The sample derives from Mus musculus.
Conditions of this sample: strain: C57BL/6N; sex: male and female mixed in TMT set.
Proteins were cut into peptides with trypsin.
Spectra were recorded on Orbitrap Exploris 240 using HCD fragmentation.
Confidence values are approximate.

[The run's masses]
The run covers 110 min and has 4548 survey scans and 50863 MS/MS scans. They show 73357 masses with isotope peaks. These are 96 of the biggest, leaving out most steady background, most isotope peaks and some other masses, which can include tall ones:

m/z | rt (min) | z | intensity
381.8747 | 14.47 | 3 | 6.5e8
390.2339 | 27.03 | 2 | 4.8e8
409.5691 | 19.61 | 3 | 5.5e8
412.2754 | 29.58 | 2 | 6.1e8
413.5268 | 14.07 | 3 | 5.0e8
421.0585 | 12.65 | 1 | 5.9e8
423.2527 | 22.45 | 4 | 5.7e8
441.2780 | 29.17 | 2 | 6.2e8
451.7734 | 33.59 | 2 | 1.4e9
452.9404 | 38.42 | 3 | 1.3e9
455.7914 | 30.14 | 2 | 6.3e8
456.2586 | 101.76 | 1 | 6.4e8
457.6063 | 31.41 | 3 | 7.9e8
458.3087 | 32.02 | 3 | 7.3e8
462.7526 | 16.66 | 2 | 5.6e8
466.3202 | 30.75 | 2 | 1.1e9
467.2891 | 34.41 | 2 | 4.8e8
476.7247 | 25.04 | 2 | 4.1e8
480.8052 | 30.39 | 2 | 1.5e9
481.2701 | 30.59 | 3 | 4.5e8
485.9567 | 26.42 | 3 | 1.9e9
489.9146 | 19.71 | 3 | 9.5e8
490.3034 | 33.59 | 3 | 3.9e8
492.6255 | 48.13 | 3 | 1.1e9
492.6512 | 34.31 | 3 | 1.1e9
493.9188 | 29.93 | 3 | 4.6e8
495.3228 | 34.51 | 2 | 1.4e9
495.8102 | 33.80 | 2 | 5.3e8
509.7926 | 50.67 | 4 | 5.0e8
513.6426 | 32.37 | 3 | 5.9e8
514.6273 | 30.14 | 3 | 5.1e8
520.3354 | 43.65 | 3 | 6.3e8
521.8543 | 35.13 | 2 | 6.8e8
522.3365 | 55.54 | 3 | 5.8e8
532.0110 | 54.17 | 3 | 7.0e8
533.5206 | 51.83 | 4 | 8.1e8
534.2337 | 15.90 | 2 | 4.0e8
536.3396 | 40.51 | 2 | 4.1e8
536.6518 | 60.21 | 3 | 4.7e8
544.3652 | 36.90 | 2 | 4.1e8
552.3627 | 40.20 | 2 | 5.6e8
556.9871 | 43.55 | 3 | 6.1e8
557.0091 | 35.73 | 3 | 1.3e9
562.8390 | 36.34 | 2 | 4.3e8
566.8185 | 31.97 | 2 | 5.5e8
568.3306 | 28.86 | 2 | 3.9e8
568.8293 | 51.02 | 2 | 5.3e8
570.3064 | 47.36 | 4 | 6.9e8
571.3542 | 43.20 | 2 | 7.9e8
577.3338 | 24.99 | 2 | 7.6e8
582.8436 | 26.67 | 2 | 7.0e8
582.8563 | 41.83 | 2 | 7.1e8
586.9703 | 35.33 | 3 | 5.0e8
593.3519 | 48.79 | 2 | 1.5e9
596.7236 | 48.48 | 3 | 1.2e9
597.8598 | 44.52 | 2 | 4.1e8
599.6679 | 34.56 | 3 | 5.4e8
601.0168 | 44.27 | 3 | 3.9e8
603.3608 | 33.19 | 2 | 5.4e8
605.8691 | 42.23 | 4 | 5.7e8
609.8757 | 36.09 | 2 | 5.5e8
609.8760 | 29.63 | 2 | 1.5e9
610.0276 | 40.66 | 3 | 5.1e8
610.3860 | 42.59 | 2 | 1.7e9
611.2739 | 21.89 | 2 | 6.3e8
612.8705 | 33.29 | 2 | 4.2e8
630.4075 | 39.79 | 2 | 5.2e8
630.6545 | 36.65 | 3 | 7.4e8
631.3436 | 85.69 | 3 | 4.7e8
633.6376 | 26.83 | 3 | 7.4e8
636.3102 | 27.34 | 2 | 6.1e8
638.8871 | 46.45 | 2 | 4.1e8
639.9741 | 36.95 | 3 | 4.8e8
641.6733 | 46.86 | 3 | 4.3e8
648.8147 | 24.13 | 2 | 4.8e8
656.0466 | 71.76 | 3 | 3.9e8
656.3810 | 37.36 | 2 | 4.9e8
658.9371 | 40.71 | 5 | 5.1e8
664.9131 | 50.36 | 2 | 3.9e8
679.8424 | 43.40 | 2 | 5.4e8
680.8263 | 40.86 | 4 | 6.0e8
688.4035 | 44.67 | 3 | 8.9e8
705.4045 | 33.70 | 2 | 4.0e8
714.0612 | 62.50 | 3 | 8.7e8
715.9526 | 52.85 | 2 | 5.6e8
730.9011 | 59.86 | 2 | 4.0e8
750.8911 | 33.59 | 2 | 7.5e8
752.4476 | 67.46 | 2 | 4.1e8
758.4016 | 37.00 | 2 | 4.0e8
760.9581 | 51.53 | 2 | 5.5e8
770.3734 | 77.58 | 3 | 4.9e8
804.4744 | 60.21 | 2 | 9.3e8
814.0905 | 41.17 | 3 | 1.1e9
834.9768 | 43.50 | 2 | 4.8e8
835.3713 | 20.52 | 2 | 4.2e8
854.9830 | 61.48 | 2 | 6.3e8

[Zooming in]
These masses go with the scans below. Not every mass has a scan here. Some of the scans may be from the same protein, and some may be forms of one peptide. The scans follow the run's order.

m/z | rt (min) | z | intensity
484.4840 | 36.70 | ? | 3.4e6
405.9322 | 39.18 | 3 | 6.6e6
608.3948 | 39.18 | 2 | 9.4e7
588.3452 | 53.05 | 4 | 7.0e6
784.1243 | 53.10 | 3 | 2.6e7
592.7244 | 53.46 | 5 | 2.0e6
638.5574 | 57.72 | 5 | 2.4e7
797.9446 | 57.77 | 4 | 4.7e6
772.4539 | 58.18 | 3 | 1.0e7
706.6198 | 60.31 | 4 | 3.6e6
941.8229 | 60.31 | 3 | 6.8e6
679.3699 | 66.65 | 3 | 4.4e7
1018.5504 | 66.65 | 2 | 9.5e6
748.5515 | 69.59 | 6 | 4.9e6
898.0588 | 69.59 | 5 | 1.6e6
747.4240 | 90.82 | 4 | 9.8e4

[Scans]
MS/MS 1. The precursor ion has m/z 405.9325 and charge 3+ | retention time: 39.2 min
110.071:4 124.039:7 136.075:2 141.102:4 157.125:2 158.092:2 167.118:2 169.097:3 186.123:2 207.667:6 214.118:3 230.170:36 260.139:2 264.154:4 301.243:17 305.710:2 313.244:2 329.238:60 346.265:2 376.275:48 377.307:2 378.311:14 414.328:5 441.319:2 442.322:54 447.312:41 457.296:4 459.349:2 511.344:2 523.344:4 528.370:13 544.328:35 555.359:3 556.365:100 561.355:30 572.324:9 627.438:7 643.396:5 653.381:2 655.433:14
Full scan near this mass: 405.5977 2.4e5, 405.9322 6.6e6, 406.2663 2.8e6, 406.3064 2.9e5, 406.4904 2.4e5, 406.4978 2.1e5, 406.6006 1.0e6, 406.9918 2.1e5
Assignment: [+229.1629]-VINVNAK[+229.1629], 99%
Fragment matches: 376.275 y1 +K[+229.1629] | 447.312 y2 +A | 561.355 y3 +N | 329.238 b1 +[+229.1629]-V | 442.322 b2 +I | 556.365 b3 +N | 655.433 b4 +V | 544.328 y3-17 | 643.396 y4-17 | 301.243 a1 | 414.328 a2 | 528.370 a3 | 627.438 a4 | 186.123 NV-28 internal | 214.118 NV internal | 230.170 tag ion

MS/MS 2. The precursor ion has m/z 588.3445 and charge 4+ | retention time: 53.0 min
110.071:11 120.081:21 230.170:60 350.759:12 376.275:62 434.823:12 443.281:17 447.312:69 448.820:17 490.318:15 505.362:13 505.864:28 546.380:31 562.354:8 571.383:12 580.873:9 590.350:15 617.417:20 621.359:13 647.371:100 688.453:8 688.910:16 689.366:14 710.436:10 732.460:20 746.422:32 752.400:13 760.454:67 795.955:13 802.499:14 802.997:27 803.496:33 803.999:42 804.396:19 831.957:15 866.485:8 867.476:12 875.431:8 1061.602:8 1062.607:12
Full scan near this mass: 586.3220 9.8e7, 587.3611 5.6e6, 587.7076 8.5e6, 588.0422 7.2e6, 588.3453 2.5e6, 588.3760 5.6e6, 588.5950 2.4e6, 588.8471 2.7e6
Assignment: [+229.1629]-GVGFGLVDSEK[+229.1629]DAAVAK[+229.1629], 99%
Fragment matches: 376.275 y1 +K[+229.1629] | 447.312 y2 +A | 546.380 y3 +V | 617.417 y4 +A | 688.453 y5 +A | 580.873 y7^2 +K[+229.1629]D | 688.910 y9^2 +SE | 746.422 y10^2 +D | 795.955 y11^2 +V | 443.281 b3 +[+229.1629]-GVG | 590.350 b4 +F | 647.371 b5 +G | 760.454 b6 +L | 831.957 b12^2 | 867.476 b13^2 +A | 562.354 a4 | 732.460 a6 | 689.366 DSEK[+229.1629] internal | 120.081 F immonium | 230.170 tag ion

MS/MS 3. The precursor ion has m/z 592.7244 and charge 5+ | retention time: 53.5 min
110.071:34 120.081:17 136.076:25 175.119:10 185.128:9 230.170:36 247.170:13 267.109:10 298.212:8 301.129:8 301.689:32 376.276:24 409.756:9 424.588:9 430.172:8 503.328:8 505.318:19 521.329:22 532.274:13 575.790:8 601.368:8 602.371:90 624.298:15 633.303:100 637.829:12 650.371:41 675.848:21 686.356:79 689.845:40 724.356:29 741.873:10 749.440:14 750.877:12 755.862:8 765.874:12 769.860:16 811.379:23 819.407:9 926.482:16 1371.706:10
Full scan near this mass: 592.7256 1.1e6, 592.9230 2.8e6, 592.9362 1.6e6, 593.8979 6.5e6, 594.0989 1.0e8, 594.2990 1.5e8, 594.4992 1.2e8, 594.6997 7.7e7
Assignment: K[+229.1629]YEVLALLYHEPPEDDK[+229.1629]ASQR, 90%
Fragment matches: 175.119 y1 +R | 409.756 y5^2 | 637.829 y9^2 | 1371.706 y10 +P | 686.356 y10^2 | 750.877 y11^2 +E | 819.407 y12^2 +H | 521.329 b2 +K[+229.1629]Y | 650.371 b3 +E | 749.440 b4 +V | 741.873 y11-18^2 | 298.212 LAL internal | 430.172 YHE internal | 110.071 H immonium | 136.076 Y immonium | 230.170 tag ion

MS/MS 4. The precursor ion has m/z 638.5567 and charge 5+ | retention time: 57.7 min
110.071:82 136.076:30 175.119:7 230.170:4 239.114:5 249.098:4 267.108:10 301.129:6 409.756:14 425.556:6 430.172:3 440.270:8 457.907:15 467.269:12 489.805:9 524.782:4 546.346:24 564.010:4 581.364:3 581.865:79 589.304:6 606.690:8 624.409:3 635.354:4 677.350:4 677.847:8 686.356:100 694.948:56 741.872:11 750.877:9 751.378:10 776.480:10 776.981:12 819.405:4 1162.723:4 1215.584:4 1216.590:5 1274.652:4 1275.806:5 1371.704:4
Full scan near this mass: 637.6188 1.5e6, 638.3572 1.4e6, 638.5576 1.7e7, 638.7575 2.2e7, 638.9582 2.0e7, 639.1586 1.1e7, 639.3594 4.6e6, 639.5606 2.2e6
Against scan 3, the neutral mass is about 229.16 Da heavier. The peaks in common include that scan's y1, y5^2, y10, y10^2, y11^2 and y12^2.
Assignment: [+229.1629]-K[+229.1629]YEVLALLYHEPPEDDK[+229.1629]ASQR, 99%
Fragment matches: 175.119 y1 +R | 409.756 y5^2 | 467.269 y6^2 +D | 524.782 y7^2 +D | 589.304 y8^2 +E | 1274.652 y9 +P | 425.556 y9^3 | 1371.704 y10 +P | 686.356 y10^2 | 457.907 y10^3 | 750.877 y11^2 +E | 819.405 y12^2 +H | 440.270 b3^2 +[+229.1629]-K[+229.1629]YE | 489.805 b4^2 +V | 546.346 b5^2 +L | 1162.723 b6 +A | 581.865 b6^2 | 1275.806 b7 +L | 694.948 b8^2 +L | 776.480 b9^2 +Y | 606.690 b11^3 +HE | 677.350 y10-18^2 | 677.847 y10-17^2 | 741.872 y11-18^2 | 239.114 HE-28 internal | 249.098 HE-18 internal | 267.108 HE internal | 301.129 YH internal | 430.172 YHE internal | 110.071 H immonium | 136.076 Y immonium | 230.170 tag ion | 751.378 y11^2+i | 776.981 b9^2+i

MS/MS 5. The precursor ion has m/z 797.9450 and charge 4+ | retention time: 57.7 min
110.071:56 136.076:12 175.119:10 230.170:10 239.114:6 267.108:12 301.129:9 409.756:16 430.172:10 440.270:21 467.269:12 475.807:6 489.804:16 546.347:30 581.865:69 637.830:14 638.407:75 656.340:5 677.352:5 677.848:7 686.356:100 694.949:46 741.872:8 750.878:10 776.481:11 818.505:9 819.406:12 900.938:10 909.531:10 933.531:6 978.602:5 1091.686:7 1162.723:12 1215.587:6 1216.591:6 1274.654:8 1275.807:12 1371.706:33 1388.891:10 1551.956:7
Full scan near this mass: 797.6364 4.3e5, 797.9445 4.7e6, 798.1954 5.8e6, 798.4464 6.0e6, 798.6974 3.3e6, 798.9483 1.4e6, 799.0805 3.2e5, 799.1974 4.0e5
The same neutral mass as scan 4, in a different charge state and at about the same time. Shared peaks include that scan's y1, y5^2, y6^2, y9, y10, y10^2, y11^2 and y12^2.
Assignment: [+229.1629]-K[+229.1629]YEVLALLYHEPPEDDK[+229.1629]ASQR, 99%
Fragment matches: 175.119 y1 +R | 818.505 y5 | 409.756 y5^2 | 933.531 y6 +D | 467.269 y6^2 | 1274.654 y9 +PED | 637.830 y9^2 | 1371.706 y10 +P | 686.356 y10^2 | 750.878 y11^2 +E | 819.406 y12^2 +H | 900.938 y13^2 +Y | 440.270 b3^2 +[+229.1629]-K[+229.1629]YE | 978.602 b4 +V | 489.804 b4^2 | 1091.686 b5 +L | 546.347 b5^2 | 1162.723 b6 +A | 581.865 b6^2 | 1275.807 b7 +L | 638.407 b7^2 | 1388.891 b8 +L | 694.949 b8^2 | 1551.956 b9 +Y | 776.481 b9^2 | 909.531 b11^2 +HE | 677.352 y10-18^2 | 677.848 y10-17^2 | 741.872 y11-18^2 | 239.114 HE-28 internal | 267.108 HE internal | 301.129 YH internal | 430.172 YHE internal | 110.071 H immonium | 136.076 Y immonium | 230.170 tag ion

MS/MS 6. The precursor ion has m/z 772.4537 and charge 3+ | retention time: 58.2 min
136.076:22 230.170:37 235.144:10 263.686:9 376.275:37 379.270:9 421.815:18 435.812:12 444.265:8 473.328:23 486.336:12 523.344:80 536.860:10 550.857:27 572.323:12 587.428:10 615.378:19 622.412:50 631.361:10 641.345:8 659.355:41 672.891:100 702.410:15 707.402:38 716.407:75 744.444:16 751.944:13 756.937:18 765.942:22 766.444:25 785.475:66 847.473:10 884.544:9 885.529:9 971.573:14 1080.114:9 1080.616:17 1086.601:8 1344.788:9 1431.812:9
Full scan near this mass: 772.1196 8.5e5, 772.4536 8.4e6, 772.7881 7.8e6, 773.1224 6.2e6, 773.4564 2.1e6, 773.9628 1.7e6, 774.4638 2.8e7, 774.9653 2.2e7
Assignment: [+229.1629]-K[+229.1629]LGLTEEDSVYVFK[+229.1629], 99%
Fragment matches: 376.275 y1 +K[+229.1629] | 523.344 y2 +F | 622.412 y3 +V | 785.475 y4 +Y | 884.544 y5 +V | 971.573 y6 +S | 1086.601 y7 +D | 587.428 b1 +[+229.1629]-K[+229.1629] | 379.270 b3^2 +LG | 435.812 b4^2 +L | 486.336 b5^2 +T | 550.857 b6^2 +E | 615.378 b7^2 +E | 1344.788 b8 +D | 672.891 b8^2 | 1431.812 b9 +S | 716.407 b9^2 | 765.942 b10^2 +V | 847.473 b11^2 +Y | 707.402 b9-18^2 | 756.937 b10-18^2 | 766.444 prec-18^3 | 136.076 Y immonium | 230.170 tag ion

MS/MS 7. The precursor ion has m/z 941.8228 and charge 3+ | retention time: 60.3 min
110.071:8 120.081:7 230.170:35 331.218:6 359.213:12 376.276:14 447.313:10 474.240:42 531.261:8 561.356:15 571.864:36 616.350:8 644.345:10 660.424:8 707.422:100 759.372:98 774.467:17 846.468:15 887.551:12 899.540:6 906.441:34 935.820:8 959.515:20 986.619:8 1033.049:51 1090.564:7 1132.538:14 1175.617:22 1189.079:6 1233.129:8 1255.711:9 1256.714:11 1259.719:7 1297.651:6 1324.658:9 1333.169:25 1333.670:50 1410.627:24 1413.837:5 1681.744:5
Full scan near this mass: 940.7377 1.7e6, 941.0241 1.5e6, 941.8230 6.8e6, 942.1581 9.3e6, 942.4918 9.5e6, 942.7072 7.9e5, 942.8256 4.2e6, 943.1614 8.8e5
Compared with scan 1, the neutral mass is about 1607.67 Da heavier. Recurring here: scan 1's y1, y2 and y3.
Assignment: [+229.1629]-EDGLDFPEYDGVDRVINVNAK[+229.1629], 99%
Fragment matches: 376.276 y1 +K[+229.1629] | 447.313 y2 +A | 561.356 y3 +N | 660.424 y4 +V | 774.467 y5 +N | 887.551 y6 +I | 986.619 y7 +V | 571.864 y8^2 +R | 1413.837 y11 +GVD | 707.422 y11^2 | 846.468 y13^2 +YD | 959.515 y15^2 +PE | 1033.049 y16^2 +F | 1090.564 y17^2 +D | 1175.617 y19^2 +GL | 1233.129 y20^2 +D | 359.213 b1 +[+229.1629]-E | 474.240 b2 +D | 531.261 b3 +G | 644.345 b4 +L | 759.372 b5 +D | 906.441 b6 +F | 1132.538 b8 +PE | 1410.627 b10 +YD | 1681.744 b13 +GVD | 1189.079 b19^2 | 331.218 a1 | 616.350 a4 | 935.820 prec-18^3 | 120.081 F immonium | 230.170 tag ion

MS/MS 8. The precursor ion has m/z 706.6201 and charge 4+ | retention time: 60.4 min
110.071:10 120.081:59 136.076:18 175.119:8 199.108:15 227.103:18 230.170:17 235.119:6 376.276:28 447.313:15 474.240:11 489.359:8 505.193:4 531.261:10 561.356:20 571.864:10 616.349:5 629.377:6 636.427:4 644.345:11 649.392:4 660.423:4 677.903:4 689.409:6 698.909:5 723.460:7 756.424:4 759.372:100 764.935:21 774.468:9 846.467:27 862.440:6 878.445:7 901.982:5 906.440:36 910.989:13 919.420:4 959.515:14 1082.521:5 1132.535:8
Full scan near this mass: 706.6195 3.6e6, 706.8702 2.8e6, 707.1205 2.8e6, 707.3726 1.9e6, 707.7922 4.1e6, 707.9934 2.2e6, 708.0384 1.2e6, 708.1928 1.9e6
The same neutral mass as scan 7, in a different charge state and at about the same time. Recurring here: that scan's y1, y2, y3, y4, y5, y8^2, y13^2 and y15^2.
Assignment: [+229.1629]-EDGLDFPEYDGVDRVINVNAK[+229.1629], 99%
Fragment matches: 376.276 y1 +K[+229.1629] | 447.313 y2 +A | 561.356 y3 +N | 660.423 y4 +V | 774.468 y5 +N | 571.864 y8^2 +RVI | 629.377 y9^2 +D | 764.935 y12^2 +DGV | 846.467 y13^2 +Y | 910.989 y14^2 +E | 959.515 y15^2 +P | 474.240 b2 +[+229.1629]-ED | 531.261 b3 +G | 644.345 b4 +L | 759.372 b5 +D | 906.440 b6 +F | 1132.535 b8 +PE | 919.420 b14^2 | 1082.521 b17^2 +VIN | 698.909 y11-17^2 | 756.424 y12-17^2 | 901.982 y14-18^2 | 616.349 a4 | 878.445 a6 | 199.108 PE-28 internal | 227.103 PE internal | 505.193 PEYD internal | 120.081 F immonium | 136.076 Y immonium | 230.170 tag ion

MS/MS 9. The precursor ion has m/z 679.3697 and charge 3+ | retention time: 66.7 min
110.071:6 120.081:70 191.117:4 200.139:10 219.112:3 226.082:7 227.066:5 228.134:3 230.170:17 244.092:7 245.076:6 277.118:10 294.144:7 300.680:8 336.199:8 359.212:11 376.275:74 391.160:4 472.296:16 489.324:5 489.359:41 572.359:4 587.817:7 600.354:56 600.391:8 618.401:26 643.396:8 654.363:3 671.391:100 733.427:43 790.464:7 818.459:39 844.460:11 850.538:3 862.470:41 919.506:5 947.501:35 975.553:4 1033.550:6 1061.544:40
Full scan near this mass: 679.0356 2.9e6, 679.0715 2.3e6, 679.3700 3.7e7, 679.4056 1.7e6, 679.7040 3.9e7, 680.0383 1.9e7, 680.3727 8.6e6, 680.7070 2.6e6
Assignment: [+229.1629]-ELQAFENIEDEIK[+229.1629], 99%
Fragment matches: 376.275 y1 +K[+229.1629] | 489.359 y2 +I | 618.401 y3 +E | 733.427 y4 +D | 862.470 y5 +E | 975.553 y6 +I | 359.212 b1 +[+229.1629]-E | 472.296 b2 +L | 600.354 b3 +Q | 671.391 b4 +A | 818.459 b5 +F | 947.501 b6 +E | 1061.544 b7 +N | 600.391 y3-18 | 844.460 y5-18 | 654.363 b4-17 | 572.359 a3 | 643.396 a4 | 790.464 a5 | 919.506 a6 | 1033.550 a7 | 191.117 AF-28 internal | 200.139 NI-28 internal | 219.112 AF internal | 226.082 EN-18 internal | 227.066 ED-18 internal | 228.134 NI internal | 244.092 EN internal | 245.076 ED internal | 277.118 FE internal | 391.160 FEN internal | 120.081 F immonium | 230.170 tag ion

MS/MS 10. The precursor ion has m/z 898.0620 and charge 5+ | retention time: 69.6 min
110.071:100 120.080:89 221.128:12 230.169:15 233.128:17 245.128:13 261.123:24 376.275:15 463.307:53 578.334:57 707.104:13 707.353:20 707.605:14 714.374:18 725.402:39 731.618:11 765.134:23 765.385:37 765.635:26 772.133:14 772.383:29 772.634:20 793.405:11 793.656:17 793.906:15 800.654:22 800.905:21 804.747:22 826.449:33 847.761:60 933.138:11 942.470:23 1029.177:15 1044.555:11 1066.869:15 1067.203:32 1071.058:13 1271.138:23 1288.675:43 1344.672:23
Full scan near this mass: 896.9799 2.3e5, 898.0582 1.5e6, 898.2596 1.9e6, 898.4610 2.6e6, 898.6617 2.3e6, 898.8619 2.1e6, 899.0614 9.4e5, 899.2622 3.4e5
Assignment: [+229.1629]-SK[+229.1629]DSEHYK[+229.1629]AYEDAAEEFHPYIPFFATFDSK[+229.1629], 90%
Fragment matches: 376.275 y1 +K[+229.1629] | 463.307 y2 +S | 578.334 y3 +D | 725.402 y4 +F | 826.449 y5 +T | 1044.555 y7 +FA | 1288.675 y9 +PF | 1071.058 b12^2 | 714.374 b12^3 | 804.747 b15^3 +AAE | 1271.138 b16^2 +E | 847.761 b16^3 | 1344.672 b17^2 +F | 942.470 b18^3 +H | 1029.177 b20^3 +PY | 1066.869 b21^3 +I | 233.128 PY-28 internal | 245.128 PF internal | 261.123 PY internal | 110.071 H immonium | 120.080 F immonium | 230.169 tag ion | 1067.203 b21^3+i

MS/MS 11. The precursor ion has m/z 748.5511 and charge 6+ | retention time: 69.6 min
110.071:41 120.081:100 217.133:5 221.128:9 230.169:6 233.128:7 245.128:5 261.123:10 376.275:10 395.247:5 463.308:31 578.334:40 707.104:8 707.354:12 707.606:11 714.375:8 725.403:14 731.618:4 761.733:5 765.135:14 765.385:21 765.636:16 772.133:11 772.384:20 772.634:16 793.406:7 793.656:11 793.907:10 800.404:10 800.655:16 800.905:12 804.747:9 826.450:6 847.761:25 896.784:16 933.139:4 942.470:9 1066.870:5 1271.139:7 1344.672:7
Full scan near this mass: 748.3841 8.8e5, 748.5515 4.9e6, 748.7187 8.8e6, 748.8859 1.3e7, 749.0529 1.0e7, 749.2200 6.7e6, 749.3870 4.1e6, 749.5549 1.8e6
Same neutral mass as scan 10, in a different charge state and at about the same time. Recurring here: scan 10's b17^2, b18^3, b21^3, y1, y2, y3, y4 and y5.
Assignment: [+229.1629]-SK[+229.1629]DSEHYK[+229.1629]AYEDAAEEFHPYIPFFATFDSK[+229.1629], 90%
Fragment matches: 376.275 y1 +K[+229.1629] | 463.308 y2 +S | 578.334 y3 +D | 725.403 y4 +F | 826.450 y5 +T | 395.247 b3^2 +[+229.1629]-SK[+229.1629]D | 714.375 b12^3 | 761.733 b14^3 +AA | 804.747 b15^3 +E | 1271.139 b16^2 +E | 847.761 b16^3 | 1344.672 b17^2 +F | 896.784 b17^3 | 942.470 b18^3 +H | 1066.870 b21^3 +PYI | 217.133 PF-28 internal | 233.128 PY-28 internal | 245.128 PF internal | 261.123 PY internal | 110.071 H immonium | 120.081 F immonium | 230.169 tag ion

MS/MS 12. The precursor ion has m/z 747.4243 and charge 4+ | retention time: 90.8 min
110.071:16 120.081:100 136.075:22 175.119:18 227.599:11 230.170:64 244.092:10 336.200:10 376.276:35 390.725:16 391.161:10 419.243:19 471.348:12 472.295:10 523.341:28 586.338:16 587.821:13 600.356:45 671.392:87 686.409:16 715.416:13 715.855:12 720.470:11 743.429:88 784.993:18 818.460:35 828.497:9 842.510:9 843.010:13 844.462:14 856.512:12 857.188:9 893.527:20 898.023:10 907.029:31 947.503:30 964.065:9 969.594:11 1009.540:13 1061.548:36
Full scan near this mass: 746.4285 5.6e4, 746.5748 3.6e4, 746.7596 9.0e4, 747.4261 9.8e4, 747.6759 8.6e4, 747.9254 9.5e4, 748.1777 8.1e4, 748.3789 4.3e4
Relative to scan 9, this peptide measures about 950.58 Da heavier. Recurring here: that scan's b2, b3, b4, b5, b6, b7 and y1.
Assignment: [+229.1629]-ELQAFENIEDEIK[+229.1629]LIGYFK[+229.1629], 99%
Fragment matches: 376.276 y1 +K[+229.1629] | 523.341 y2 +F | 686.409 y3 +Y | 743.429 y4 +G | 856.512 y5 +I | 969.594 y6 +L | 720.470 y8^2 +IK[+229.1629] | 784.993 y9^2 +E | 842.510 y10^2 +D | 907.029 y11^2 +E | 472.295 b2 +[+229.1629]-EL | 600.356 b3 +Q | 671.392 b4 +A | 818.460 b5 +F | 947.503 b6 +E | 1061.548 b7 +N | 1009.540 b13^2 | 898.023 y11-18^2 | 244.092 EN internal | 391.161 FEN internal | 471.348 IK[+229.1629] internal | 715.416 DEIK[+229.1629] internal | 120.081 F immonium | 136.075 Y immonium | 230.170 tag ion | 843.010 y10^2+i

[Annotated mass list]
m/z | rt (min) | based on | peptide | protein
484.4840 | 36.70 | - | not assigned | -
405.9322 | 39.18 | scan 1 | [+229.1629]-VINVNAK[+229.1629] | Casq1
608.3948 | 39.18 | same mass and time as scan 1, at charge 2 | [+229.1629]-VINVNAK[+229.1629] | Casq1
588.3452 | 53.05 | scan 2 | [+229.1629]-GVGFGLVDSEK[+229.1629]DAAVAK[+229.1629] | Casq1
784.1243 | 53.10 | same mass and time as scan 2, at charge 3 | [+229.1629]-GVGFGLVDSEK[+229.1629]DAAVAK[+229.1629] | Casq1
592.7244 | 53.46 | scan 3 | K[+229.1629]YEVLALLYHEPPEDDK[+229.1629]ASQR | Casq1
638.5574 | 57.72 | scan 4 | [+229.1629]-K[+229.1629]YEVLALLYHEPPEDDK[+229.1629]ASQR | Casq1
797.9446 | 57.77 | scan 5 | [+229.1629]-K[+229.1629]YEVLALLYHEPPEDDK[+229.1629]ASQR | Casq1
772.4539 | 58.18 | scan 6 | [+229.1629]-K[+229.1629]LGLTEEDSVYVFK[+229.1629] | Casq1
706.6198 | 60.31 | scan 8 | [+229.1629]-EDGLDFPEYDGVDRVINVNAK[+229.1629] | Casq1
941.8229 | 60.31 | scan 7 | [+229.1629]-EDGLDFPEYDGVDRVINVNAK[+229.1629] | Casq1
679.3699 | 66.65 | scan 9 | [+229.1629]-ELQAFENIEDEIK[+229.1629] | Casq1
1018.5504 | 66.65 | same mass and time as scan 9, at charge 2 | [+229.1629]-ELQAFENIEDEIK[+229.1629] | Casq1
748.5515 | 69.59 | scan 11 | [+229.1629]-SK[+229.1629]DSEHYK[+229.1629]AYEDAAEEFHPYIPFFATFDSK[+229.1629] | Casq1
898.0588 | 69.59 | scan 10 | [+229.1629]-SK[+229.1629]DSEHYK[+229.1629]AYEDAAEEFHPYIPFFATFDSK[+229.1629] | Casq1
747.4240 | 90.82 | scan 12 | [+229.1629]-ELQAFENIEDEIK[+229.1629]LIGYFK[+229.1629] | Casq1

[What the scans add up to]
- Scans 1, 2, 3, 4, 5, 6, 7, 8, 9, 10, 11 and 12: 8 peptides of Calsequestrin-1 (Casq1, O09165). These scans cover residues 35-55, 63-83, 103-133 and 169-217 of its 405 residues.